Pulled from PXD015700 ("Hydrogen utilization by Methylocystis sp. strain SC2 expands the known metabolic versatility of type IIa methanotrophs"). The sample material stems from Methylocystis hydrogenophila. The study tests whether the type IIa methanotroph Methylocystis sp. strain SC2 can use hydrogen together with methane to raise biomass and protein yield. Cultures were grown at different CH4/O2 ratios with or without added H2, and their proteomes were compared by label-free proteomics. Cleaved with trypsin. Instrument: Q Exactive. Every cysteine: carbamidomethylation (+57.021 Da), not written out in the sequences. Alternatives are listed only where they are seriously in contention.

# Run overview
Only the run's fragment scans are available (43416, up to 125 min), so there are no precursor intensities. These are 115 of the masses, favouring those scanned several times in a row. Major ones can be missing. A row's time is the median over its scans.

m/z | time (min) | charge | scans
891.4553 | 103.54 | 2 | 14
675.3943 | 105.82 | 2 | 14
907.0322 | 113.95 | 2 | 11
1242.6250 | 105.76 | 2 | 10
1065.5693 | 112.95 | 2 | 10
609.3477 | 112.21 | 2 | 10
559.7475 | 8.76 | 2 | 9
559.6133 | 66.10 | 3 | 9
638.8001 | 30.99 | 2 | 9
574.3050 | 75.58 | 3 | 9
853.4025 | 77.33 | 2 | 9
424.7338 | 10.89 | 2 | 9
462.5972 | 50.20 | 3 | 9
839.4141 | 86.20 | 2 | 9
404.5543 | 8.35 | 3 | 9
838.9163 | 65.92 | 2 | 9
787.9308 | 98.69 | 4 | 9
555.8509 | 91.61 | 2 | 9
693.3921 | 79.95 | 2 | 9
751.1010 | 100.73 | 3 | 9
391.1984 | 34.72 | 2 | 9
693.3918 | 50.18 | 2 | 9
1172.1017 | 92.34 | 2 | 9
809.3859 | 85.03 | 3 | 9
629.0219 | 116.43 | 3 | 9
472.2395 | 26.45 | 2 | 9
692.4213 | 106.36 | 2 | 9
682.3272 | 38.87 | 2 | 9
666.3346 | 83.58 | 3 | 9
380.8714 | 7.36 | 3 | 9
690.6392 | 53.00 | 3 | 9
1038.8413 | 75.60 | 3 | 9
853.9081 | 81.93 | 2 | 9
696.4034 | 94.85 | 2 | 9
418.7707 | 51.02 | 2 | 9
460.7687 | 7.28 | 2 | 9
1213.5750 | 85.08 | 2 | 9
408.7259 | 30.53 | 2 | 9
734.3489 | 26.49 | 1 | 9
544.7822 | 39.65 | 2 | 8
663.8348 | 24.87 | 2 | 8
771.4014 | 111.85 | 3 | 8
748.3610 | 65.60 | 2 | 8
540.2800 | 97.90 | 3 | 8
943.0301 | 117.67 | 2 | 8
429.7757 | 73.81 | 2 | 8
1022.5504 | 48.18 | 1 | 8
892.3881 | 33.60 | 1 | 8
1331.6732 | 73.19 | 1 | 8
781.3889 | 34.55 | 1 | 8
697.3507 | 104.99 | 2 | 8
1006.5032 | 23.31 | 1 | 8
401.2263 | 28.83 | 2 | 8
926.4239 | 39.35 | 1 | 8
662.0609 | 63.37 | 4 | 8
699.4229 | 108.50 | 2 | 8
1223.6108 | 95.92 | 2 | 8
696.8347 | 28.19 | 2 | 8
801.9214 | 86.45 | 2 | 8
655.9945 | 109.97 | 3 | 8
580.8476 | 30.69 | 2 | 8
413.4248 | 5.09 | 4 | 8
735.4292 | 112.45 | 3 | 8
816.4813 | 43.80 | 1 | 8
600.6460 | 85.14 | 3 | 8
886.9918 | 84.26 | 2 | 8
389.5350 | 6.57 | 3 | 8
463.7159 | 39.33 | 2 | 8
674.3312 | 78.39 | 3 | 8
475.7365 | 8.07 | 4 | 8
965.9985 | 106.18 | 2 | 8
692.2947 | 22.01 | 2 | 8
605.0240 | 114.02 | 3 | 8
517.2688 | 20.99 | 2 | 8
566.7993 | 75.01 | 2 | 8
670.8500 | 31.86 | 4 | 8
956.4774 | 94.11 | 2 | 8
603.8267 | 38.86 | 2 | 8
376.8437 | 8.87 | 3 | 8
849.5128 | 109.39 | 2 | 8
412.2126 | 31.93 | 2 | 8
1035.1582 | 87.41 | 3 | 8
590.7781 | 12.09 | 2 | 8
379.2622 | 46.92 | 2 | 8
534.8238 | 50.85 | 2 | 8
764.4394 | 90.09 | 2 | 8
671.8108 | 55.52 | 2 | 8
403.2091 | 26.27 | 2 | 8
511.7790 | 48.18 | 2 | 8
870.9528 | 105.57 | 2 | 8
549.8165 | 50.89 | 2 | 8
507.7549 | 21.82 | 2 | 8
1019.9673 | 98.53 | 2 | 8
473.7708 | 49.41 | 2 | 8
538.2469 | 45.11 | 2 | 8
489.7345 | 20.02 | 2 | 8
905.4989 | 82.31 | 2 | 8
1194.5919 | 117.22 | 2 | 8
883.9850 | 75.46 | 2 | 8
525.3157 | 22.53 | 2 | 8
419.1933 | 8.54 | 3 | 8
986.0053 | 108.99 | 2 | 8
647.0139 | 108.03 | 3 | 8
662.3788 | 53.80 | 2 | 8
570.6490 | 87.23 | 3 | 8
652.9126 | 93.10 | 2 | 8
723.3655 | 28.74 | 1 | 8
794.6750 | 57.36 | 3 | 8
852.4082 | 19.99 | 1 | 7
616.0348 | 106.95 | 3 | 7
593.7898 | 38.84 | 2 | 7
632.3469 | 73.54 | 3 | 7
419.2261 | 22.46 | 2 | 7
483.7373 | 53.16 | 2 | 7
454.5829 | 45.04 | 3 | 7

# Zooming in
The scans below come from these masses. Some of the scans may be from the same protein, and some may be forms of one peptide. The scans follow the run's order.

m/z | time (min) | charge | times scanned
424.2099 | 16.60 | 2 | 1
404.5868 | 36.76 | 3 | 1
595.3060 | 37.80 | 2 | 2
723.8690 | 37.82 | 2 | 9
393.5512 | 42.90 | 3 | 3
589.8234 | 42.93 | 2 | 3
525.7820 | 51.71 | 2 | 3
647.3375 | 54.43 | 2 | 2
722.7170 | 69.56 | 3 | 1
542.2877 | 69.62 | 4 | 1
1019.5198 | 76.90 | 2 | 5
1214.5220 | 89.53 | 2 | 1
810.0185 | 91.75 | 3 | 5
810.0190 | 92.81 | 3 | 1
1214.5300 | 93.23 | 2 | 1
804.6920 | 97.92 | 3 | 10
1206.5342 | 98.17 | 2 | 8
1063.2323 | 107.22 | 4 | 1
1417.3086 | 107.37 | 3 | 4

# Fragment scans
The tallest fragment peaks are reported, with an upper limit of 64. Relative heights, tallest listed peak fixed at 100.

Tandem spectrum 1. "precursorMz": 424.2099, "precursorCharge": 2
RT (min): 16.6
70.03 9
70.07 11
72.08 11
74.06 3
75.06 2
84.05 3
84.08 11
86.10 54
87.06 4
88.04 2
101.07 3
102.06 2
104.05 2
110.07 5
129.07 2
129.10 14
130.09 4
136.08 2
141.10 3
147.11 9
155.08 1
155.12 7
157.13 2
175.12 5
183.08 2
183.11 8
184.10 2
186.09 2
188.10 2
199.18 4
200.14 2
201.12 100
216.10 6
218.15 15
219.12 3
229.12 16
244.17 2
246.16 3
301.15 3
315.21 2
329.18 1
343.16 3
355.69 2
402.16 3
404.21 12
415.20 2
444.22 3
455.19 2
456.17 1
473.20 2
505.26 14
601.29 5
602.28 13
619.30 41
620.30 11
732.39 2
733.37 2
Peak annotations: y1+ +K = 147.11 | y2+ +A = 218.15 | y4+ +GE = 404.21 | y5+ +T = 505.26 | y6+ +N = 619.30 | y7+ +L = 732.39 | b2+ +DL = 229.12 | b3+ +N = 343.16 | y1-H2O+ = 129.10 | y1-NH3+ = 130.09 | y2-H2O+ = 200.14 | y3-H2O+ = 329.18 | y6-H2O+ = 601.29 | y6-NH3+ = 602.28 | y6-H2O++ = 301.15 | a1+ = 88.04 | a2+ = 201.12 | prec-H2O++ = 415.20 | internal NT-CO = 188.10 | internal NT = 216.10 | internal NTGE = 402.16 | Imm-T = 74.06 | Imm-E-H2O = 84.05 | Imm-K-NH3 = 84.08 | Imm-L/I = 86.10 | Imm-N = 87.06 | Imm-E = 102.06
Ranked matches:
- DLNTGEAK [very strong]

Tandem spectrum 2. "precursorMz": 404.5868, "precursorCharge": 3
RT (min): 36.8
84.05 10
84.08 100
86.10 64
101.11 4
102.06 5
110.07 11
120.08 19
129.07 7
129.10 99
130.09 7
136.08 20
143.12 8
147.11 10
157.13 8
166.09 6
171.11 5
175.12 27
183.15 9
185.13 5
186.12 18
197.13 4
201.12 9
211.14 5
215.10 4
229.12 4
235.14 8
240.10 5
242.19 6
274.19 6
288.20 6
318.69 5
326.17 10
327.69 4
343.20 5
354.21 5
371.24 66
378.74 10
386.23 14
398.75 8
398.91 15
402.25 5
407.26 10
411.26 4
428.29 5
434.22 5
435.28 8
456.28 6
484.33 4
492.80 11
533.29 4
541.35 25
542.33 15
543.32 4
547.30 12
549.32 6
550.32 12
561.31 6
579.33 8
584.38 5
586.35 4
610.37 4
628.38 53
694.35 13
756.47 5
Peak annotations: y1+ +R = 175.12 | y2+ +V = 274.19 | y3+ +P = 371.24 | y3++ = 186.12 | y5+ +GL = 541.35 | y6+ +S = 628.38 | y7+ +K = 756.47 | y7++ = 378.74 | y8++ +L = 435.28 | y9++ +D = 492.80 | y10++ +V = 542.33 | b3+ +KVD = 343.20 | b4+ +L = 456.28 | b5+ +K = 584.38 | y3-NH3+ = 354.21 | y6-H2O+ = 610.37 | b2-NH3+ = 211.14 | b3-NH3+ = 326.17 | b6-NH3++ = 327.69 | a1+ = 101.11 | a4+ = 428.29 | prec-NH3+++ = 398.91 | internal GL-CO = 143.12 | internal GL = 171.11 | internal PV = 197.13 | internal DL-CO = 201.12 | internal VD = 215.10 | internal DL = 229.12 | internal LK = 242.19 | Imm-K-NH3 = 84.08 | Imm-L/I = 86.10
Ranked matches:
- KVDLKSGLPVR [very strong]

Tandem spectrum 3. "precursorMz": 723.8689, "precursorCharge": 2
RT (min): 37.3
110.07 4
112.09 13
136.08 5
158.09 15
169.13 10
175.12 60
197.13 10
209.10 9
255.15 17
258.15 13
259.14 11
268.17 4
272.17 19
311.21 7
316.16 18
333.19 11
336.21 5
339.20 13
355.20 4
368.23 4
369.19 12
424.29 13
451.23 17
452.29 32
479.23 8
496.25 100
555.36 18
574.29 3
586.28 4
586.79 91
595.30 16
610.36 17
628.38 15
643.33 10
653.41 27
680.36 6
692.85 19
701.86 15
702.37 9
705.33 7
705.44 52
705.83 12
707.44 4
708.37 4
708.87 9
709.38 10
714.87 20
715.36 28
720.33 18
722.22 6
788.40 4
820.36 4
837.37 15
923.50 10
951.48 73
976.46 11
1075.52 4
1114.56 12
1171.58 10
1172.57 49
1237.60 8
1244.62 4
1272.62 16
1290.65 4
Peak annotations: y1+ +R = 175.12 | y3+ +GT = 333.19 | y4+ +Y = 496.25 | y7+ +DPE = 837.37 | y10++ +PVR = 595.30 | y12++ +GL = 680.36 | b3+ +SGL = 258.15 | b4+ +P = 355.20 | b6+ +VR = 610.36 | b9+ +DPE = 951.48 | b10+ +Y = 1114.56 | b11+ +G = 1171.58 | b11++ = 586.28 | b12+ +T = 1272.62 | y1-NH3+ = 158.09 | y2-NH3+ = 259.14 | y3-NH3+ = 316.16 | y4-NH3+ = 479.23 | y6-NH3+ = 705.33 | y7-NH3+ = 820.36 | y8-NH3+ = 976.46 | y9-NH3+ = 1075.52 | y10-NH3+ = 1172.57 | y10-NH3++ = 586.79 | y11-NH3++ = 643.33 | b7-NH3+ = 708.37 | a9+ = 923.50 | a12+ = 1244.62 | prec-H2O++ = 714.87 | prec-NH3++ = 715.36 | internal PV-CO = 169.13 | internal PV = 197.13 | internal GLP = 268.17 | internal RDP = 369.19 | Imm-R-NH3 = 112.09 | Imm-Y = 136.08
Ranked matches:
- SGLPVRDPEYGTR [very strong]

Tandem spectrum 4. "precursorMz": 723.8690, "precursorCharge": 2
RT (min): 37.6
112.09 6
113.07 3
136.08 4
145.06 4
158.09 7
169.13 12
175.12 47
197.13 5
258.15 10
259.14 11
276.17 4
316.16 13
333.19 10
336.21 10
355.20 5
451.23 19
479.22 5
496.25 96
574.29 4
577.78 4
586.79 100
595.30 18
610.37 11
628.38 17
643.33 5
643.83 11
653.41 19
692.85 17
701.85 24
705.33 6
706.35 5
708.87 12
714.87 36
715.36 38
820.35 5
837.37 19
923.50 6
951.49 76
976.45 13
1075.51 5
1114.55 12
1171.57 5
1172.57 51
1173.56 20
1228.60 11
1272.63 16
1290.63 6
The same precursor as scan 3 and at about the same time. Shared peaks include that scan's b10+, b11+, b12+, y1+, y3+, y4+, y7+ and y10++.
Peak annotations: y1+ +R = 175.12 | y2+ +T = 276.17 | y3+ +G = 333.19 | y4+ +Y = 496.25 | y7+ +DPE = 837.37 | y10++ +PVR = 595.30 | b2+ +SG = 145.06 | b3+ +L = 258.15 | b4+ +P = 355.20 | b6+ +VR = 610.37 | b9+ +DPE = 951.49 | b10+ +Y = 1114.55 | b11+ +G = 1171.57 | b12+ +T = 1272.63 | y1-NH3+ = 158.09 | y2-NH3+ = 259.14 | y3-NH3+ = 316.16 | y4-NH3+ = 479.22 | y6-NH3+ = 705.33 | y7-NH3+ = 820.35 | y8-NH3+ = 976.45 | y9-NH3+ = 1075.51 | y10-NH3+ = 1172.57 | y10-NH3++ = 586.79 | y11-NH3++ = 643.33 | b11-NH3++ = 577.78 | a9+ = 923.50 | prec-H2O++ = 714.87 | prec-NH3++ = 715.36 | internal PV-CO = 169.13 | internal PV = 197.13 | Imm-R-NH3 = 112.09 | Imm-Y = 136.08
Ranked matches:
- SGLPVRDPEYGTR [very strong]

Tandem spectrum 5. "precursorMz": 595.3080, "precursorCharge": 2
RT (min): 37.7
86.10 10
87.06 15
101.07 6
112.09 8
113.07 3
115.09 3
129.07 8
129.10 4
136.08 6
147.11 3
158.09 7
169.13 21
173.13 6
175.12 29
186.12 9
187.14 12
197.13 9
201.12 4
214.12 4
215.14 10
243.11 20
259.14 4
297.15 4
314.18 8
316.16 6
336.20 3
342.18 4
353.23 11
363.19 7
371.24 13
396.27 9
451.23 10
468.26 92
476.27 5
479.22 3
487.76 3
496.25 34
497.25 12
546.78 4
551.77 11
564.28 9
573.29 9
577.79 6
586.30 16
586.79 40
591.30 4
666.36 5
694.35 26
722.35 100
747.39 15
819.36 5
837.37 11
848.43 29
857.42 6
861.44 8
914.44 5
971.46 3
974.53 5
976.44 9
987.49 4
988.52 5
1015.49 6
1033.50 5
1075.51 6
Relative to scan 3, this peptide measures about 257.12 Da lighter. Shared peaks include that scan's y1+, y4+ and y7+. Moved by the same mass: that scan's b9+ to 694.35 (b6+ here), b12+ to 1015.49 (b9+ here).
Peak annotations: y1+ +R = 175.12 | y4+ +YGT = 496.25 | y6+ +PE = 722.35 | y7+ +D = 837.37 | y9++ +VR = 546.78 | b2+ +PV = 197.13 | b3+ +R = 353.23 | b4+ +D = 468.26 | b6+ +PE = 694.35 | b7+ +Y = 857.42 | b8+ +G = 914.44 | b9+ +T = 1015.49 | y1-NH3+ = 158.09 | y2-NH3+ = 259.14 | y3-NH3+ = 316.16 | y4-NH3+ = 479.22 | y7-H2O+ = 819.36 | y8-NH3+ = 976.44 | y9-NH3+ = 1075.51 | b3-NH3+ = 336.20 | b4-NH3+ = 451.23 | a2+ = 169.13 | a6+ = 666.36 | a9+ = 987.49 | prec-H2O++ = 586.30 | prec-NH3++ = 586.79 | Imm-R-NH3 = 112.09 | Imm-Y = 136.08
Ranked matches:
- PVRDPEYGTR [strong]

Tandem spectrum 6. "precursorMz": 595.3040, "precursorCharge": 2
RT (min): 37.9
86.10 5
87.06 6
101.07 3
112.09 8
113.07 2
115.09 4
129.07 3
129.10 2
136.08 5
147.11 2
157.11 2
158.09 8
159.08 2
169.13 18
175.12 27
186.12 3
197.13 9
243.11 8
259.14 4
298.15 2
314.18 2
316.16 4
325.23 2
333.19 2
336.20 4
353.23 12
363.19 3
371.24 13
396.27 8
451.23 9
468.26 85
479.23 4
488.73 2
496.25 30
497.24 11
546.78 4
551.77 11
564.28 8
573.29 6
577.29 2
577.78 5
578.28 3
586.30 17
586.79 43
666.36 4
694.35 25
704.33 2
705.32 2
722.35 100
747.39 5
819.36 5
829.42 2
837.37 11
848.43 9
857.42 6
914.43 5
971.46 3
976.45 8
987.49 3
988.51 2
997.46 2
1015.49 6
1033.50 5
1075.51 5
Same precursor as scan 5 and at about the same time. Shared peaks include scan 5's b7+, b8+, b9+, y1+, y4+, y6+, y7+ and y9++.
Peak annotations: y1+ +R = 175.12 | y3+ +GT = 333.19 | y4+ +Y = 496.25 | y6+ +PE = 722.35 | y7+ +D = 837.37 | y8++ +R = 497.24 | y9++ +V = 546.78 | b2+ +PV = 197.13 | b3+ +R = 353.23 | b4+ +D = 468.26 | b6+ +PE = 694.35 | b7+ +Y = 857.42 | b8+ +G = 914.43 | b9+ +T = 1015.49 | y1-H2O+ = 157.11 | y1-NH3+ = 158.09 | y2-NH3+ = 259.14 | y3-NH3+ = 316.16 | y4-NH3+ = 479.23 | y6-H2O+ = 704.33 | y6-NH3+ = 705.32 | y7-H2O+ = 819.36 | y8-NH3+ = 976.45 | y8-NH3++ = 488.73 | y9-NH3+ = 1075.51 | b3-NH3+ = 336.20 | b4-NH3+ = 451.23 | a2+ = 169.13 | a3+ = 325.23 | a6+ = 666.36 | a7+ = 829.42 | a9+ = 987.49 | prec-H2O++ = 586.30 | prec-NH3++ = 586.79 | internal GT = 159.08 | Imm-R-NH3 = 112.09 | Imm-Y = 136.08
Ranked matches:
- PVRDPEYGTR [strong]

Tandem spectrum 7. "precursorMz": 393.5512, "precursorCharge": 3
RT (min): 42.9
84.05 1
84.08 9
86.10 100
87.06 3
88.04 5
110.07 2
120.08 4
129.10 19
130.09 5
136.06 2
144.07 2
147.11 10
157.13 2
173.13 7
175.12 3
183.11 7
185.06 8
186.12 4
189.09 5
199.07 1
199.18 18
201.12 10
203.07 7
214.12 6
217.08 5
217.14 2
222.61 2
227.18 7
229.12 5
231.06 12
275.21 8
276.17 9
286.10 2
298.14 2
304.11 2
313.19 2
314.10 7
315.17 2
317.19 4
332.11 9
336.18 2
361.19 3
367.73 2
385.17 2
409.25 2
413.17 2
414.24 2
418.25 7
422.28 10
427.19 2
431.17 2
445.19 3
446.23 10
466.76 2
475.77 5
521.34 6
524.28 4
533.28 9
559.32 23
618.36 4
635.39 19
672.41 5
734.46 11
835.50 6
Peak annotations: y1+ +K = 147.11 | y2+ +K = 275.21 | y3+ +F = 422.28 | y4+ +V = 521.34 | y5+ +N = 635.39 | y6+ +V = 734.46 | y6++ = 367.73 | y7+ +T = 835.50 | y7++ = 418.25 | y8++ +D = 475.77 | y9++ +D = 533.28 | b2+ +ID = 229.12 | b4+ +DT = 445.19 | y1-H2O+ = 129.10 | y1-NH3+ = 130.09 | y5-NH3+ = 618.36 | y7-H2O++ = 409.25 | y8-H2O++ = 466.76 | y9-H2O++ = 524.28 | b4-H2O+ = 427.19 | a2+ = 201.12 | internal VN-CO = 186.12 | internal DT-CO = 189.09 | internal DT-H2O = 199.07 | internal DD-CO = 203.07 | internal VN = 214.12 | internal DT = 217.08 | internal DD = 231.06 | internal FK = 276.17 | internal VNV = 313.19 | internal DDT-H2O = 314.10 | internal TVN = 315.17 | internal DDT = 332.11 | internal NVF = 361.19 | internal DDTV = 431.17 | Imm-K-NH3 = 84.08 | Imm-L/I = 86.10 | Imm-N = 87.06 | Imm-D = 88.04 | Imm-F = 120.08
Ranked matches:
- IDDTVNVFKK [very strong]

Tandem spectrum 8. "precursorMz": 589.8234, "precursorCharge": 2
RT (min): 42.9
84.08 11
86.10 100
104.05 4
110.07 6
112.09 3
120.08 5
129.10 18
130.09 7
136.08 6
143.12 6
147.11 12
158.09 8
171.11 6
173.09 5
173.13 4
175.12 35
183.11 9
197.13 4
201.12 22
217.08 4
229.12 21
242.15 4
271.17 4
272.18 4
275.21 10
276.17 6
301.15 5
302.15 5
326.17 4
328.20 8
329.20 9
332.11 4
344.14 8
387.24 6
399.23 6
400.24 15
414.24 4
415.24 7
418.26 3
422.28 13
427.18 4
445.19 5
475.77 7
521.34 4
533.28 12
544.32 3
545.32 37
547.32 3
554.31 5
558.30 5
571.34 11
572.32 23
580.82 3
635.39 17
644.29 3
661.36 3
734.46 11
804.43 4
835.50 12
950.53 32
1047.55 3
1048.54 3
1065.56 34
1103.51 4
The same neutral mass as scan 7, at another charge and at about the same time. The peaks in common include scan 7's y3+, y4+, y5+, y6+, y7+, y7++, y8++ and y9++.
Peak annotations: y1+ +K = 147.11 | y2+ +K = 275.21 | y3+ +F = 422.28 | y4+ +V = 521.34 | y5+ +N = 635.39 | y6+ +V = 734.46 | y7+ +T = 835.50 | y7++ = 418.26 | y8+ +D = 950.53 | y8++ = 475.77 | y9+ +D = 1065.56 | y9++ = 533.28 | b2+ +ID = 229.12 | b3+ +D = 344.14 | b4+ +T = 445.19 | y1-H2O+ = 129.10 | y1-NH3+ = 130.09 | y9-H2O+ = 1047.55 | y9-NH3+ = 1048.54 | b4-H2O+ = 427.18 | a2+ = 201.12 | prec-H2O++ = 580.82 | internal DT = 217.08 | internal FK = 276.17 | internal DDT = 332.11 | internal TVNV = 414.24 | Imm-K-NH3 = 84.08 | Imm-L/I = 86.10 | Imm-F = 120.08
Ranked matches:
- IDDTVNVFKK [very strong]

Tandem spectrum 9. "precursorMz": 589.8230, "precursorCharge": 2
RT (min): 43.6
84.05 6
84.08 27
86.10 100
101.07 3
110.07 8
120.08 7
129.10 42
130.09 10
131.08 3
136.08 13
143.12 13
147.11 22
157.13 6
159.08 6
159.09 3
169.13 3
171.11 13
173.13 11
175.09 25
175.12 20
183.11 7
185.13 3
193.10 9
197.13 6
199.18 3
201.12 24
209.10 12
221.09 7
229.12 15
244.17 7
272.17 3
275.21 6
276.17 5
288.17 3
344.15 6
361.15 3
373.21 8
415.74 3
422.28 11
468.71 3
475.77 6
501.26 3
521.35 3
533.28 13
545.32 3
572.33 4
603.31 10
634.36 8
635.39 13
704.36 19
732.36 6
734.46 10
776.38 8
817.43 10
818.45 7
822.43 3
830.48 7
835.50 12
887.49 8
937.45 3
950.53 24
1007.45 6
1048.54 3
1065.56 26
The same neutral mass as scan 7, at another charge. Recurring here: scan 7's y2+, y3+, y4+, y5+, y6+, y7+, y8++ and y9++.
Peak annotations: y1+ +K = 147.11 | y2+ +K = 275.21 | y3+ +F = 422.28 | y4+ +V = 521.35 | y5+ +N = 635.39 | y6+ +V = 734.46 | y7+ +T = 835.50 | y8+ +D = 950.53 | y8++ = 475.77 | y9+ +D = 1065.56 | y9++ = 533.28 | b2+ +ID = 229.12 | b3+ +D = 344.15 | y1-H2O+ = 129.10 | y1-NH3+ = 130.09 | y9-NH3+ = 1048.54 | a2+ = 201.12 | internal FK = 276.17 | Imm-K-NH3 = 84.08 | Imm-L/I = 86.10 | Imm-F = 120.08
Ranked matches:
- IDDTVNVFKK [very strong]

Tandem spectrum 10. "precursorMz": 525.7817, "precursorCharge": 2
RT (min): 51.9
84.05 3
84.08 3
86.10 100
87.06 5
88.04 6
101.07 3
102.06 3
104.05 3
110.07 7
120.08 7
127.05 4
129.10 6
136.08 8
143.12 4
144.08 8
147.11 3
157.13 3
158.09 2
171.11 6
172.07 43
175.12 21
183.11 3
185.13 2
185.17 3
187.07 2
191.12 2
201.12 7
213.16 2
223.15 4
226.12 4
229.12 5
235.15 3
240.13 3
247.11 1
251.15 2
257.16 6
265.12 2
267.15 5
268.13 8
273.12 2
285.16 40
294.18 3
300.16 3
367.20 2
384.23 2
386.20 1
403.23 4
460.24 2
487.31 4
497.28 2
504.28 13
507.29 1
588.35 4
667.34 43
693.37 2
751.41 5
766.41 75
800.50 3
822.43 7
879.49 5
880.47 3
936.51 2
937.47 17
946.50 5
Peak annotations: y1+ +R = 175.12 | y3+ +LD = 403.23 | y4+ +T = 504.28 | y5+ +Y = 667.34 | y6+ +V = 766.41 | y7+ +I = 879.49 | y8+ +G = 936.51 | b2+ +NG = 172.07 | b3+ +I = 285.16 | b4+ +V = 384.23 | y1-NH3+ = 158.09 | y2-NH3+ = 273.12 | y3-NH3+ = 386.20 | b3-H2O+ = 267.15 | b3-NH3+ = 268.13 | b4-NH3+ = 367.20 | a1+ = 87.06 | a2+ = 144.08 | a3+ = 257.16 | internal GI-CO = 143.12 | internal GI = 171.11 | internal IV-CO = 185.17 | internal LD-CO = 201.12 | internal IV = 213.16 | internal LD = 229.12 | internal YT-H2O = 247.11 | internal YT = 265.12 | Imm-L/I = 86.10 | Imm-D = 88.04 | Imm-Y = 136.08
Ranked matches:
- NGIVYTLDR [very strong]

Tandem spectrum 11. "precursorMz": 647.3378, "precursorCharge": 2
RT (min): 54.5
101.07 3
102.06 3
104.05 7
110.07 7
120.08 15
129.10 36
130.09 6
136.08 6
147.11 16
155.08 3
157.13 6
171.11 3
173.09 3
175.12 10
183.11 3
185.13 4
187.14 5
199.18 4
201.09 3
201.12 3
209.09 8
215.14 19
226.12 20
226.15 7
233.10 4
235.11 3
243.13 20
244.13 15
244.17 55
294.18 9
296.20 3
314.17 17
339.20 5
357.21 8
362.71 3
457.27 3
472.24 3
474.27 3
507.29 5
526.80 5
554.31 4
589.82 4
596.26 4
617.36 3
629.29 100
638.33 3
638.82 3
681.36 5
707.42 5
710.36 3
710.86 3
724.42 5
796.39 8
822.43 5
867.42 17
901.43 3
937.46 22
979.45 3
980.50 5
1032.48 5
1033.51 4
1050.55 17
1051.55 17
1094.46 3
Peak annotations: y1+ +K = 147.11 | y2+ +F = 294.18 | y4+ +NV = 507.29 | y6+ +TV = 707.42 | y7+ +D = 822.43 | y8+ +D = 937.46 | y9+ +I = 1050.55 | y10++ +K = 589.82 | b2+ +DK = 244.13 | b3+ +I = 357.21 | b4+ +D = 472.24 | b8+ = 901.43 | y1-H2O+ = 129.10 | y1-NH3+ = 130.09 | b2-H2O+ = 226.12 | b3-H2O+ = 339.20 | prec-H2O++ = 638.33 | prec-NH3++ = 638.82 | Imm-F = 120.08 | y9+ M+1 = 1051.55
Ranked matches:
- DKIDDTVNVFK [very strong]

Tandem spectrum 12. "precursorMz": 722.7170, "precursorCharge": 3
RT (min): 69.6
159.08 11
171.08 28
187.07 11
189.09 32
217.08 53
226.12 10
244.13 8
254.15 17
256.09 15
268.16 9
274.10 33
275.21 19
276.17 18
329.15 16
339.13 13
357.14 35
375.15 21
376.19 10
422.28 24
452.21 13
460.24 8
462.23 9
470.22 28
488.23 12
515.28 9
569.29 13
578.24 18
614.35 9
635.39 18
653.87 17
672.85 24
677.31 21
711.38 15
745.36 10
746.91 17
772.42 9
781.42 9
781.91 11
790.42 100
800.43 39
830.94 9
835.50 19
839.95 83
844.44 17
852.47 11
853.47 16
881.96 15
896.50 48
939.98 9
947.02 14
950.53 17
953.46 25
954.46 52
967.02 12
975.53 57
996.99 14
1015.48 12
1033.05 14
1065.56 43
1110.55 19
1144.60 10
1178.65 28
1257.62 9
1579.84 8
Relative to scan 8, this peptide measures about 987.50 Da heavier. Shared peaks include scan 8's y2+, y3+, y5+, y7+, y8+ and y9+.
Peak annotations: y2+ +KK = 275.21 | y3+ +F = 422.28 | y5+ +NV = 635.39 | y7+ +TV = 835.50 | y8+ +D = 950.53 | y9+ +D = 1065.56 | y10+ +I = 1178.65 | y11++ +K = 653.87 | y12++ +D = 711.38 | y13++ +A = 746.91 | y14+ +S = 1579.84 | y14++ = 790.42 | y15++ +V = 839.95 | y16++ +L = 896.50 | y17++ +T = 947.02 | y18++ +G = 975.53 | y19++ +D = 1033.05 | b2+ +TD = 217.08 | b3+ +G = 274.10 | b4+ +T = 375.15 | b5+ +L = 488.23 | y14-H2O++ = 781.42 | y14-NH3++ = 781.91 | y15-H2O++ = 830.94 | y18-NH3++ = 967.02 | b3-H2O+ = 256.09 | b4-H2O+ = 357.14 | b5-H2O+ = 470.22 | b6-H2O+ = 569.29 | a2+ = 189.09 | a5+ = 460.24 | internal GT = 159.08 | internal AD = 187.07 | internal DK = 244.13 | internal FK = 276.17
Ranked matches:
- TDGTLVSADKIDDTVNVFKK [very strong]

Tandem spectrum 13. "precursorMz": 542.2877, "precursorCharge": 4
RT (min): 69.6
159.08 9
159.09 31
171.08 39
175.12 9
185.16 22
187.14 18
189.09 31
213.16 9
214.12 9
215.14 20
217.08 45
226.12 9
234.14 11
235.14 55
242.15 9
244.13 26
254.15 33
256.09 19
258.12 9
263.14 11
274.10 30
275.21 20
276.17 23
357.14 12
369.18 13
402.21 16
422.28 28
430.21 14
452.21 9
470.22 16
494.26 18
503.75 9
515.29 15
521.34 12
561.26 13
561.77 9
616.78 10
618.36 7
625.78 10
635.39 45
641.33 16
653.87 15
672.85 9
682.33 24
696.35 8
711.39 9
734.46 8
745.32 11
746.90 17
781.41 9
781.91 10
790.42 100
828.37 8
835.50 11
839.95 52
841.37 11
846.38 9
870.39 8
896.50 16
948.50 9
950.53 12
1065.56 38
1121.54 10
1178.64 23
The same neutral mass as scan 12, at another charge and at about the same time. Recurring here: that scan's y9+, y10+, y11++, y12++, y13++, y14++, y15++ and y16++.
Peak annotations: y2+ +KK = 275.21 | y3+ +F = 422.28 | y4+ +V = 521.34 | y5+ +N = 635.39 | y6+ +V = 734.46 | y7+ +T = 835.50 | y8+ +D = 950.53 | y9+ +D = 1065.56 | y10+ +I = 1178.64 | y11++ +K = 653.87 | y12++ +D = 711.39 | y13++ +A = 746.90 | y14++ +S = 790.42 | y15++ +V = 839.95 | y16++ +L = 896.50 | b2+ +TD = 217.08 | b3+ +G = 274.10 | y5-NH3+ = 618.36 | y14-NH3++ = 781.91 | b3-H2O+ = 256.09 | b4-H2O+ = 357.14 | b5-H2O+ = 470.22 | a2+ = 189.09 | internal GT = 159.08 | internal LV-CO = 185.16 | internal TL-CO = 187.14 | internal LV = 213.16 | internal VN = 214.12 | internal TL = 215.14 | internal DK = 244.13 | internal FK = 276.17
Ranked matches:
- TDGTLVSADKIDDTVNVFKK [very strong]

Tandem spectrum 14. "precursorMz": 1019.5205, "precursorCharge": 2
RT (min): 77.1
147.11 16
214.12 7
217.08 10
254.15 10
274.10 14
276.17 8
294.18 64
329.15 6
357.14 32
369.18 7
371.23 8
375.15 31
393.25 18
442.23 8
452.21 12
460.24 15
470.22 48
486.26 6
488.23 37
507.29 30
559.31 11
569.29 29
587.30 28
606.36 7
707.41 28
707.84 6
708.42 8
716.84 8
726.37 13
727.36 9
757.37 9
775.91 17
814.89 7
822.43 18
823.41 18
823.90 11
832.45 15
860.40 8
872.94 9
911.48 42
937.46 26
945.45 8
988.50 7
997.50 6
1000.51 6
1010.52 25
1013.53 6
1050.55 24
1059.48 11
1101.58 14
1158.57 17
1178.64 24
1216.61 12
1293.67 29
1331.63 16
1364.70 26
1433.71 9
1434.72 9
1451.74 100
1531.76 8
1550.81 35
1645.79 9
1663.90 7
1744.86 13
Against scan 13, the neutral mass is about 128.10 Da lighter. The peaks in common include scan 13's b2+ and b3+. Moved by the same mass: that scan's y2+ to 147.11 (y1+ here), y3+ to 294.18 (y2+ here), y4+ to 393.25 (y3+ here), y5+ to 507.29 (y4+ here), y6+ to 606.36 (y5+ here).
Peak annotations: y1+ +K = 147.11 | y2+ +F = 294.18 | y3+ +V = 393.25 | y4+ +N = 507.29 | y5+ +V = 606.36 | y6+ +T = 707.41 | y7+ +D = 822.43 | y8+ +D = 937.46 | y9+ +I = 1050.55 | y10+ +K = 1178.64 | y11+ +D = 1293.67 | y12+ +A = 1364.70 | y13+ +S = 1451.74 | y13++ = 726.37 | y14+ +V = 1550.81 | y14++ = 775.91 | y15+ +L = 1663.90 | y15++ = 832.45 | y17++ +GT = 911.48 | b2+ +TD = 217.08 | b3+ +G = 274.10 | b4+ +T = 375.15 | b5+ +L = 488.23 | b6+ +V = 587.30 | b9+ +SAD = 860.40 | b10+ +K = 988.50 | b11+ +I = 1101.58 | b12+ +D = 1216.61 | b13+ +D = 1331.63 | b14++ +T = 716.84 | b15+ +V = 1531.76 | b16+ +N = 1645.79 | b17+ +V = 1744.86 | b17++ = 872.94 | y2-H2O+ = 276.17 | y13-H2O+ = 1433.71 | y13-NH3+ = 1434.72 | b4-H2O+ = 357.14 | b5-H2O+ = 470.22 | b6-H2O+ = 569.29 | b8-H2O+ = 727.36 | b14-H2O++ = 707.84 | b15-H2O++ = 757.37 | b16-NH3++ = 814.89 | a5+ = 460.24 | a6+ = 559.31 | prec-H2O++ = 1010.52 | internal VN = 214.12 | internal GTLV = 371.23
Ranked matches:
- TDGTLVSADKIDDTVNVFK [very strong]

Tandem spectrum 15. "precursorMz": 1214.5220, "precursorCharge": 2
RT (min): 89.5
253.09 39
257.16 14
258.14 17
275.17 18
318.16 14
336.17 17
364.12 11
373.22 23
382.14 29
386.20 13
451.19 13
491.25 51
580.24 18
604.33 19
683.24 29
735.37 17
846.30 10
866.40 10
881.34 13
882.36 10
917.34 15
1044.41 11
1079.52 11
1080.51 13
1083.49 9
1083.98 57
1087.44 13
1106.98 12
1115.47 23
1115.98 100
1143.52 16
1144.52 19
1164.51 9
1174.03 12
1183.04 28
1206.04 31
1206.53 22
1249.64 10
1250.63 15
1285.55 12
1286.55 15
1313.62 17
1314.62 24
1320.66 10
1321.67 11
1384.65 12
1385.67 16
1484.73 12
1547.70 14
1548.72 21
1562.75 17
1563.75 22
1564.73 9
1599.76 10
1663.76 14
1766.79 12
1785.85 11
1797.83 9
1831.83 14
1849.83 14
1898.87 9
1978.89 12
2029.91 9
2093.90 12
Peak annotations: y2+ +QK = 275.17 | y4+ +SE = 491.25 | y5+ +L = 604.33 | y6+ +M = 735.37 | y9+ +NFM(ox) = 1143.52 | y11+ +GI = 1313.62 | y12+ +A = 1384.65 | b3+ +TPH = 336.17 | b4+ +D = 451.19 | b5+ +E = 580.24 | b7+ +WD = 881.34 | b8+ +Y = 1044.41 | b11+ +AGI = 1285.55 | y2-H2O+ = 257.16 | y2-NH3+ = 258.14 | y3-H2O+ = 386.20 | y9-CH4SO+ = 1079.52 | y12-CH4SO+ = 1320.66 | y18-NH3++ = 1106.98 | b3-H2O+ = 318.16 | internal HDE-H2O = 364.12 | internal HDE = 382.14 | y9+ M+1 = 1144.52 | b11+ M+1 = 1286.55 | y11+ M+1 = 1314.62 | y12-CH4SO+ M+1 = 1321.67 | y12+ M+1 = 1385.67
Ranked matches:
- TPHDEWDYAGINFM(ox)MLSEQK [strong]

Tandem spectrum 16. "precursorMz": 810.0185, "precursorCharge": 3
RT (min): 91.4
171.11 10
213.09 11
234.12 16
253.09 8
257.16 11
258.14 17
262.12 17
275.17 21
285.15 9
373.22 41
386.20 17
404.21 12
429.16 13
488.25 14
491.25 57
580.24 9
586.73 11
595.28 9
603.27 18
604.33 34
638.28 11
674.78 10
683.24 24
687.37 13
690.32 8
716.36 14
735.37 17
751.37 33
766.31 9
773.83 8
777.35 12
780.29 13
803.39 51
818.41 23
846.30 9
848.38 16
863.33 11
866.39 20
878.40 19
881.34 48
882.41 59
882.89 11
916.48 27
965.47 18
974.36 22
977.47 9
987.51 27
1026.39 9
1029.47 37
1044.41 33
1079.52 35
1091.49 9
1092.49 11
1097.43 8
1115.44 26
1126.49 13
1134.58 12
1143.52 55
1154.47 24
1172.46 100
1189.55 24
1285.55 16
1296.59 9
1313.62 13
The same neutral mass as scan 15, in a different charge state, but 2 min later. A modification may sit on another residue here, which would move the fragments between the two sites. Recurring here: scan 15's b7+, b8+, b11+, y2+, y4+, y5+, y9+ and y11+.
Peak annotations: y2+ +QK = 275.17 | y3+ +E = 404.21 | y4+ +S = 491.25 | y5+ +L = 604.33 | y6+ +M(ox) = 751.37 | y7+ +M = 882.41 | y8+ +F = 1029.47 | y9+ +N = 1143.52 | y11+ +GI = 1313.62 | b5+ = 580.24 | b6+ +W = 766.31 | b7+ +D = 881.34 | b8+ +Y = 1044.41 | b9+ +A = 1115.44 | b10+ +G = 1172.46 | b10++ = 586.73 | b11+ +I = 1285.55 | b13++ +NF = 773.83 | y2-H2O+ = 257.16 | y2-NH3+ = 258.14 | y3-H2O+ = 386.20 | y6-CH4SO+ = 687.37 | y7-CH4SO+ = 818.41 | y8-CH4SO+ = 965.47 | y9-CH4SO+ = 1079.52 | y9-NH3+ = 1126.49 | y11-NH3+ = 1296.59 | b7-H2O+ = 863.33 | b8-H2O+ = 1026.39 | b9-H2O+ = 1097.43 | a2+ = 171.11 | internal NF-CO = 234.12 | internal HD = 253.09 | internal NF = 262.12 | internal GIN = 285.15 | internal PHDEWD = 780.29
Ranked matches:
- TPHDEWDYAGINFMM(ox)LSEQK [weak]
- TPHDEWDYAGINFM(ox)MLSEQK [very weak]

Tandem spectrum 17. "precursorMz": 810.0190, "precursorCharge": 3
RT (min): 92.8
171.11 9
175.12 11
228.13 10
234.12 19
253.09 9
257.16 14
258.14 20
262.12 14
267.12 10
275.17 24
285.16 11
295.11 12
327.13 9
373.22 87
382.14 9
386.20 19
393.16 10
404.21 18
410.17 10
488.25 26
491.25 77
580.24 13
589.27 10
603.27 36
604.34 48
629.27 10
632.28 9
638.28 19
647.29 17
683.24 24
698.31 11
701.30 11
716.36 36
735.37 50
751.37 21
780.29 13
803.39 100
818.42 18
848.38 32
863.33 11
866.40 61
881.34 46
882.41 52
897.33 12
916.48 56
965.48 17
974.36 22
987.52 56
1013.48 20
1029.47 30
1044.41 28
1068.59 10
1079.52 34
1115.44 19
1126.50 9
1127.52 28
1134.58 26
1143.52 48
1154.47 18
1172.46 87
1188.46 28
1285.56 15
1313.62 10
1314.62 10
Same neutral mass as scan 15, in a different charge state, but 3 min later. Recurring here: that scan's b8+, b11+, y2+, y4+, y5+, y6+, y9+ and y11+.
Peak annotations: y2+ +QK = 275.17 | y3+ +E = 404.21 | y4+ +S = 491.25 | y5+ +L = 604.34 | y6+ +M = 735.37 | y7+ +M(ox) = 882.41 | y8+ +F = 1029.47 | y9+ +N = 1143.52 | y11+ +GI = 1313.62 | b5+ = 580.24 | b7+ +WD = 881.34 | b8+ +Y = 1044.41 | b9+ +A = 1115.44 | b10+ +G = 1172.46 | b11+ +I = 1285.56 | y2-H2O+ = 257.16 | y2-NH3+ = 258.14 | y3-H2O+ = 386.20 | y8-CH4SO+ = 965.48 | y9-CH4SO+ = 1079.52 | y9-NH3+ = 1126.50 | b7-H2O+ = 863.33 | a2+ = 171.11 | internal GIN = 285.16 | internal HDE = 382.14 | internal PHDEWD = 780.29 | y11+ M+1 = 1314.62
Ranked matches:
- TPHDEWDYAGINFM(ox)MLSEQK [weak]
- TPHDEWDYAGINFMM(ox)LSEQK [very weak]

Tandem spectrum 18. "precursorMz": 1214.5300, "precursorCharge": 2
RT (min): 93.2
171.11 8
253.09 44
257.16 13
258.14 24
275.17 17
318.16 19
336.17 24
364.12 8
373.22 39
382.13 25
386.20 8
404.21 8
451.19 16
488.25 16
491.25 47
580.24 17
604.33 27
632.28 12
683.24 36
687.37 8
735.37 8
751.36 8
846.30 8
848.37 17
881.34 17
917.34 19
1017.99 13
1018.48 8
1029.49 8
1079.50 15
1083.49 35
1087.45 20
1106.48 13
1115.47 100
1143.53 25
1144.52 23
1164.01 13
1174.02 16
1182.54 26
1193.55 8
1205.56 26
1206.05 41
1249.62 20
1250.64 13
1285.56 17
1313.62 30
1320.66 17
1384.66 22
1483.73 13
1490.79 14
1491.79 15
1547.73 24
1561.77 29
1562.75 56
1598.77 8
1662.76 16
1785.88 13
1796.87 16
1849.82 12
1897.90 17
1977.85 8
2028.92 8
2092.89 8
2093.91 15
The same precursor as scan 15, but 4 min later. A modification may sit on another residue here, which would move the fragments between the two sites. Shared peaks include that scan's b7+, b11+, y2+, y4+, y5+, y9+, y11+ and y12+.
Peak annotations: y2+ +QK = 275.17 | y3+ +E = 404.21 | y4+ +S = 491.25 | y5+ +L = 604.33 | y6+ +M(ox) = 751.36 | y8+ +FM = 1029.49 | y9+ +N = 1143.53 | y11+ +GI = 1313.62 | y12+ +A = 1384.66 | y13+ +Y = 1547.73 | y14+ +D = 1662.76 | y16+ +EW = 1977.85 | y17+ +D = 2092.89 | y18++ +H = 1115.47 | y19++ +P = 1164.01 | b3+ +TPH = 336.17 | b4+ +D = 451.19 | b5+ +E = 580.24 | b7+ +WD = 881.34 | b11+ = 1285.56 | y2-H2O+ = 257.16 | y2-NH3+ = 258.14 | y3-H2O+ = 386.20 | y6-CH4SO+ = 687.37 | y11-CH4SO+ = 1249.62 | y12-CH4SO+ = 1320.66 | y13-CH4SO+ = 1483.73 | y18-CH4SO++ = 1083.49 | y18-H2O++ = 1106.48 | b3-H2O+ = 318.16 | a2+ = 171.11 | prec-CH4SO++ = 1182.54 | internal HD = 253.09 | internal HDE-H2O = 364.12 | internal HDE = 382.13
Ranked matches:
- TPHDEWDYAGINFMM(ox)LSEQK [moderate]
- TPHDEWDYAGINFM(ox)MLSEQK [very weak]

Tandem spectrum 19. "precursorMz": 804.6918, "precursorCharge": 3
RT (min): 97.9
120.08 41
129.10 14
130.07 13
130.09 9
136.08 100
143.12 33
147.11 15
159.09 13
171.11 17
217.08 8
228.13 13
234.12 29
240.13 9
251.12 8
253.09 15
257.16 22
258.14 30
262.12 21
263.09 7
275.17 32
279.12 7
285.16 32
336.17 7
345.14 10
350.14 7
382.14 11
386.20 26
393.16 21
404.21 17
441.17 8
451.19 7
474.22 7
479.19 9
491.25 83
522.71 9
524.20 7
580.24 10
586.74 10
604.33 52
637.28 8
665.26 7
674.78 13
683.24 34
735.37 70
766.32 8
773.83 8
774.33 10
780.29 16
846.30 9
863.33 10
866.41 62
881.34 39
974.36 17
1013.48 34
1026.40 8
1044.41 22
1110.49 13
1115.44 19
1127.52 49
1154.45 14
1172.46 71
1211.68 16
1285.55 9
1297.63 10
Compared with scan 15, this peptide measures about 15.98 Da lighter. The peaks in common include scan 15's b5+, b7+, b8+, b11+, y2+, y4+, y5+ and y6+. Moved by the same mass: scan 15's y9+ to 1127.52, y11+ to 1297.63.
Peak annotations: y1+ +K = 147.11 | y2+ +Q = 275.17 | y3+ +E = 404.21 | y4+ +S = 491.25 | y5+ +L = 604.33 | y6+ +M = 735.37 | y7+ +M = 866.41 | y8+ +F = 1013.48 | y9+ +N = 1127.52 | y11+ +GI = 1297.63 | b3+ +TPH = 336.17 | b4+ +D = 451.19 | b5+ +E = 580.24 | b6+ +W = 766.32 | b7+ +D = 881.34 | b7++ = 441.17 | b8+ +Y = 1044.41 | b8++ = 522.71 | b9+ +A = 1115.44 | b10+ +G = 1172.46 | b10++ = 586.74 | b11+ +I = 1285.55 | b13++ +NF = 773.83 | y1-H2O+ = 129.10 | y1-NH3+ = 130.09 | y2-H2O+ = 257.16 | y2-NH3+ = 258.14 | y3-H2O+ = 386.20 | y4-NH3+ = 474.22 | y9-NH3+ = 1110.49 | b7-H2O+ = 863.33 | b8-H2O+ = 1026.40 | b10-H2O+ = 1154.45 | a2+ = 171.11 | internal SE = 217.08 | internal IN = 228.13 | internal NF-CO = 234.12 | internal HD = 253.09 | internal NF = 262.12 | internal MM = 263.09 | internal GIN = 285.16 | internal SEQ = 345.14 | internal PHD = 350.14 | internal HDE = 382.14 | internal NFM = 393.16 | internal PHDE = 479.19 | internal NFMM = 524.20 | internal PHDEWD = 780.29 | Imm-F = 120.08 | Imm-Y = 136.08 | Imm-W = 159.09 | b13++ M+1 = 774.33
Ranked matches:
- TPHDEWDYAGINFMMLSEQK [very strong]

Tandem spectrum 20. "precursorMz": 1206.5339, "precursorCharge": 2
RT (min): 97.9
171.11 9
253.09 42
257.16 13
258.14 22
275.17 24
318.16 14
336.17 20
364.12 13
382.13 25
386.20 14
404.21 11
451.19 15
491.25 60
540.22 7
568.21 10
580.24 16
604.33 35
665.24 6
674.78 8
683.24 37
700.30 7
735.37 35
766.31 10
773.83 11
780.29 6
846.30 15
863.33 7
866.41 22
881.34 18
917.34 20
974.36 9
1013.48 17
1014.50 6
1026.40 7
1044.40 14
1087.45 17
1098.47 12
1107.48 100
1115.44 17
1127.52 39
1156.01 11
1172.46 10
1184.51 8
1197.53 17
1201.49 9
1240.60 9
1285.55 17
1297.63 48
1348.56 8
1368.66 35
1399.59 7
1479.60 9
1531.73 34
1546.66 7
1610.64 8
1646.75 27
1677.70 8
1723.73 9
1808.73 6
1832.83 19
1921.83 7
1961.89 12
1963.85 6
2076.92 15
The same neutral mass as scan 19, at another charge and at about the same time. The peaks in common include scan 19's y3+, y4+, y5+, y6+, y7+, y8+, y9+ and y11+.
Peak annotations: y2+ +QK = 275.17 | y3+ +E = 404.21 | y4+ +S = 491.25 | y5+ +L = 604.33 | y6+ +M = 735.37 | y7+ +M = 866.41 | y8+ +F = 1013.48 | y9+ +N = 1127.52 | y10+ +I = 1240.60 | y11+ +G = 1297.63 | y12+ +A = 1368.66 | y13+ +Y = 1531.73 | y14+ +D = 1646.75 | y15+ +W = 1832.83 | y16+ +E = 1961.89 | y17+ +D = 2076.92 | y18++ +H = 1107.48 | y19++ +P = 1156.01 | b3+ +TPH = 336.17 | b4+ +D = 451.19 | b5+ +E = 580.24 | b6+ +W = 766.31 | b7+ +D = 881.34 | b8+ +Y = 1044.40 | b9+ +A = 1115.44 | b10+ +G = 1172.46 | b11+ +I = 1285.55 | b12+ +N = 1399.59 | b12++ = 700.30 | b13+ +F = 1546.66 | b13++ = 773.83 | b14+ +M = 1677.70 | b15+ +M = 1808.73 | b16+ +L = 1921.83 | y2-H2O+ = 257.16 | y2-NH3+ = 258.14 | y3-H2O+ = 386.20 | y18-H2O++ = 1098.47 | b3-H2O+ = 318.16 | b7-H2O+ = 863.33 | b8-H2O+ = 1026.40 | a2+ = 171.11 | a9+ = 1087.45 | prec-H2O++ = 1197.53 | internal HD = 253.09 | internal HDE-H2O = 364.12 | internal HDE = 382.13 | internal HDEW = 568.21 | internal PHDEWD = 780.29
Ranked matches:
- TPHDEWDYAGINFMMLSEQK [very strong]

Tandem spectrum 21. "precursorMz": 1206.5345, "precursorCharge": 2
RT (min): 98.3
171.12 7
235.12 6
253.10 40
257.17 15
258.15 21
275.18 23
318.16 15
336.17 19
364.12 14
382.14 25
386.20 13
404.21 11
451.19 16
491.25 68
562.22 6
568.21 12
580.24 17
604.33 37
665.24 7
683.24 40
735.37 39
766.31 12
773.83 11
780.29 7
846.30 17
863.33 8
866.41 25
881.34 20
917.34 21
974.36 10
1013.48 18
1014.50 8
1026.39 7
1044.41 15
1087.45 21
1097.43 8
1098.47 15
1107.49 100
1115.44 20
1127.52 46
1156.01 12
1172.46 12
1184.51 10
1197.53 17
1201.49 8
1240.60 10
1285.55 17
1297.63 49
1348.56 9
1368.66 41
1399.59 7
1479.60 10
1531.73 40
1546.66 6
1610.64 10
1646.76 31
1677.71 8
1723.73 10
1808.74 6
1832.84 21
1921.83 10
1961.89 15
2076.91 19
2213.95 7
The same neutral mass as scan 19, at another charge and at about the same time. Shared peaks include that scan's y3+, y4+, y5+, y6+, y7+, y8+, y9+ and y11+.
Peak annotations: y3+ +EQK = 404.21 | y4+ +S = 491.25 | y5+ +L = 604.33 | y6+ +M = 735.37 | y7+ +M = 866.41 | y8+ +F = 1013.48 | y9+ +N = 1127.52 | y10+ +I = 1240.60 | y11+ +G = 1297.63 | y12+ +A = 1368.66 | y13+ +Y = 1531.73 | y14+ +D = 1646.76 | y15+ +W = 1832.84 | y16+ +E = 1961.89 | y17+ +D = 2076.91 | y18+ +H = 2213.95 | y18++ = 1107.49 | y19++ +P = 1156.01 | b3+ +TPH = 336.17 | b4+ +D = 451.19 | b5+ +E = 580.24 | b6+ +W = 766.31 | b7+ +D = 881.34 | b8+ +Y = 1044.41 | b9+ +A = 1115.44 | b10+ +G = 1172.46 | b11+ +I = 1285.55 | b12+ +N = 1399.59 | b13+ +F = 1546.66 | b13++ = 773.83 | b14+ +M = 1677.71 | b15+ +M = 1808.74 | b16+ +L = 1921.83 | y3-H2O+ = 386.20 | y18-H2O++ = 1098.47 | b3-H2O+ = 318.16 | b5-H2O+ = 562.22 | b7-H2O+ = 863.33 | b8-H2O+ = 1026.39 | b9-H2O+ = 1097.43 | a9+ = 1087.45 | prec-H2O++ = 1197.53 | internal HDE-H2O = 364.12 | internal HDE = 382.14 | internal HDEW = 568.21 | internal PHDEWD = 780.29
Ranked matches:
- TPHDEWDYAGINFMMLSEQK [very strong]

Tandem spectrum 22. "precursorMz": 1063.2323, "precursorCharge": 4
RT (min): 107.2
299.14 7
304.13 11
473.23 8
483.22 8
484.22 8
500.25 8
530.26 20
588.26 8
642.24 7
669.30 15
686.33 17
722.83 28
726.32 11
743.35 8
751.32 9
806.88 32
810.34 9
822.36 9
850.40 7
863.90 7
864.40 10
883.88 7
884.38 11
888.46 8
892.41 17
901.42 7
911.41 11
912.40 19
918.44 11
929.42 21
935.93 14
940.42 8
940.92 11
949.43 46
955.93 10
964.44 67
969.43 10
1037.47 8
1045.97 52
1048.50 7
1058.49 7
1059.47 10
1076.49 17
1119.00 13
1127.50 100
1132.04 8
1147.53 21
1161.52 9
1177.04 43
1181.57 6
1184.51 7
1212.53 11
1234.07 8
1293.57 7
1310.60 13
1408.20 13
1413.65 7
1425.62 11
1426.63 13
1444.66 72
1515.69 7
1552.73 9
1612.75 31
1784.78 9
Peak annotations: y5+ = 530.26 | y8+ +TMR = 918.44 | y10+ +NE = 1161.52 | y12+ +PW = 1444.66 | y12++ = 722.83 | y13+ +A = 1515.69 | y14+ +P = 1612.75 | y14++ = 806.88 | y15++ +N = 863.90 | y16++ +G = 892.41 | y17++ +S = 935.93 | y18++ +G = 964.44 | y19++ +Y = 1045.97 | y20++ +Y = 1127.50 | y21++ +V = 1177.04 | b6+ = 500.25 | b7+ +W = 686.33 | b8+ +G = 743.35 | b9+ +W = 929.42 | b10+ +F = 1076.49 | b11+ +A = 1147.53 | b12+ +Y = 1310.60 | b13+ +D = 1425.62 | b17+ = 1784.78 | y8-NH3+ = 901.42 | y18-NH3++ = 955.93 | y19-NH3++ = 1037.47 | y20-NH3++ = 1119.00 | b6-NH3+ = 483.22 | b7-NH3+ = 669.30 | b8-NH3+ = 726.32 | b9-H2O+ = 911.41 | b9-NH3+ = 912.40 | b10-H2O+ = 1058.49 | b10-NH3+ = 1059.47 | b12-NH3+ = 1293.57 | a10+ = 1048.50 | y15++ M+1 = 864.40 | b13+ M+1 = 1426.63
Ranked matches:
- IGGGTNWGWFAYDSGTNLVYYGSGNPAPWNETMRPGDNK [very strong]

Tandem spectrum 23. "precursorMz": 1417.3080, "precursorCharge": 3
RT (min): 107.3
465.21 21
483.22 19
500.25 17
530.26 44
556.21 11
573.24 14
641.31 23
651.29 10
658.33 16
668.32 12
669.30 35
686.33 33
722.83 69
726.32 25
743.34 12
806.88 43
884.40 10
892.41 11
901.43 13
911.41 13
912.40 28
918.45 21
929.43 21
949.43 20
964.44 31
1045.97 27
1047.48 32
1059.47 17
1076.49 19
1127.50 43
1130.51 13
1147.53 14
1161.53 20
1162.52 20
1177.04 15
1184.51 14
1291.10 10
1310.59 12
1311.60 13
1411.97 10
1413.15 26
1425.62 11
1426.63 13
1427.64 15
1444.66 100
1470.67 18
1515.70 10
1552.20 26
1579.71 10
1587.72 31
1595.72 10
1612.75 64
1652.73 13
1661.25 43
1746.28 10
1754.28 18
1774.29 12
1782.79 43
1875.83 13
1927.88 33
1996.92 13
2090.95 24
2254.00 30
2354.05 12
Same neutral mass as scan 22, in a different charge state and at about the same time. The peaks in common include scan 22's y13+, y14+, y14++, y16++, y18++, y19++, y20++ and y21++.
Peak annotations: y5+ = 530.26 | y8+ +TMR = 918.45 | y9+ +E = 1047.48 | y10+ +N = 1161.53 | y12+ +PW = 1444.66 | y12++ = 722.83 | y13+ +A = 1515.70 | y14+ +P = 1612.75 | y14++ = 806.88 | y16++ +GN = 892.41 | y18+ +GS = 1927.88 | y18++ = 964.44 | y19+ +Y = 2090.95 | y19++ = 1045.97 | y20+ +Y = 2254.00 | y20++ = 1127.50 | y21++ +V = 1177.04 | y26++ = 1413.15 | y27++ +D = 1470.67 | y28++ +Y = 1552.20 | y29++ +A = 1587.72 | y30++ +F = 1661.25 | y31++ +W = 1754.28 | y32++ +G = 1782.79 | y33++ +W = 1875.83 | b6+ = 500.25 | b8+ +WG = 743.34 | b9+ +W = 929.43 | b10+ +F = 1076.49 | b11+ +A = 1147.53 | b12+ +Y = 1310.59 | b13+ +D = 1425.62 | b19+ = 1996.92 | y8-NH3+ = 901.43 | y12-NH3+ = 1427.64 | y14-NH3+ = 1595.72 | y32-NH3++ = 1774.29 | b6-NH3+ = 483.22 | b7-H2O+ = 668.32 | b7-NH3+ = 669.30 | b8-NH3+ = 726.32 | b9-H2O+ = 911.41 | b9-NH3+ = 912.40 | b10-NH3+ = 1059.47 | b11-NH3+ = 1130.51 | b16-H2O+ = 1652.73 | b12+ M+1 = 1311.60 | b13+ M+1 = 1426.63
Ranked matches:
- IGGGTNWGWFAYDSGTNLVYYGSGNPAPWNETMRPGDNK [very strong]

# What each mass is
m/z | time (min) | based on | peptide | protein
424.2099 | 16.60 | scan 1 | DLNTGEAK | PQQ-dependent dehydrogenase, methanol/ethanol family (A0A3G8M8T1)
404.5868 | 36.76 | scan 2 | KVDLKSGLPVR | PQQ-dependent dehydrogenase, methanol/ethanol family (A0A3G8M8T1)
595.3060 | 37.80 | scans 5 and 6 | PVRDPEYGTR | PQQ-dependent dehydrogenase, methanol/ethanol family (A0A3G8M8T1)
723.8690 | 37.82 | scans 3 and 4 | SGLPVRDPEYGTR | PQQ-dependent dehydrogenase, methanol/ethanol family (A0A3G8M8T1)
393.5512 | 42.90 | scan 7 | IDDTVNVFKK | PQQ-dependent dehydrogenase, methanol/ethanol family (A0A3G8M8T1)
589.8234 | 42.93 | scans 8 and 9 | IDDTVNVFKK | PQQ-dependent dehydrogenase, methanol/ethanol family (A0A3G8M8T1)
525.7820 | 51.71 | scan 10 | NGIVYTLDR | PQQ-dependent dehydrogenase, methanol/ethanol family (A0A3G8M8T1)
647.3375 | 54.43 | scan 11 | DKIDDTVNVFK | PQQ-dependent dehydrogenase, methanol/ethanol family (A0A3G8M8T1)
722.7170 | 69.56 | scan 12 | TDGTLVSADKIDDTVNVFKK | PQQ-dependent dehydrogenase, methanol/ethanol family (A0A3G8M8T1)
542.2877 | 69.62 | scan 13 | TDGTLVSADKIDDTVNVFKK | PQQ-dependent dehydrogenase, methanol/ethanol family (A0A3G8M8T1)
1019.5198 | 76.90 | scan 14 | TDGTLVSADKIDDTVNVFK | PQQ-dependent dehydrogenase, methanol/ethanol family (A0A3G8M8T1)
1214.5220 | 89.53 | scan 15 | TPHDEWDYAGINFM(ox)MLSEQK | PQQ-dependent dehydrogenase, methanol/ethanol family (A0A3G8M8T1)
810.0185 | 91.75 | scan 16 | TPHDEWDYAGINFMM(ox)LSEQK (site uncertain) | PQQ-dependent dehydrogenase, methanol/ethanol family (A0A3G8M8T1)
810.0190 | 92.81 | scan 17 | TPHDEWDYAGINFM(ox)MLSEQK (site uncertain) | PQQ-dependent dehydrogenase, methanol/ethanol family (A0A3G8M8T1)
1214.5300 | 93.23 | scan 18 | TPHDEWDYAGINFMM(ox)LSEQK (site uncertain) | PQQ-dependent dehydrogenase, methanol/ethanol family (A0A3G8M8T1)
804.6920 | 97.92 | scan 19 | TPHDEWDYAGINFMMLSEQK | PQQ-dependent dehydrogenase, methanol/ethanol family (A0A3G8M8T1)
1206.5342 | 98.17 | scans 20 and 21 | TPHDEWDYAGINFMMLSEQK | PQQ-dependent dehydrogenase, methanol/ethanol family (A0A3G8M8T1)
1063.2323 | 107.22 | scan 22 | IGGGTNWGWFAYDSGTNLVYYGSGNPAPWNETMRPGDNK | PQQ-dependent dehydrogenase, methanol/ethanol family (A0A3G8M8T1)
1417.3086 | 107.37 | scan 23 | IGGGTNWGWFAYDSGTNLVYYGSGNPAPWNETMRPGDNK | PQQ-dependent dehydrogenase, methanol/ethanol family (A0A3G8M8T1)

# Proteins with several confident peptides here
- Scans 1, 2, 3, 4, 5, 6, 7, 8, 9, 10, 11, 12, 13, 14, 15, 16, 17, 18, 19, 20, 21, 22 and 23: 11 peptides of PQQ-dependent dehydrogenase, methanol/ethanol family (EHO51_16425, A0A3G8M8T1, Methylocystis rosea). These scans cover residues 264-302, 311-318, 324-343 and 359-404 of its 624 residues.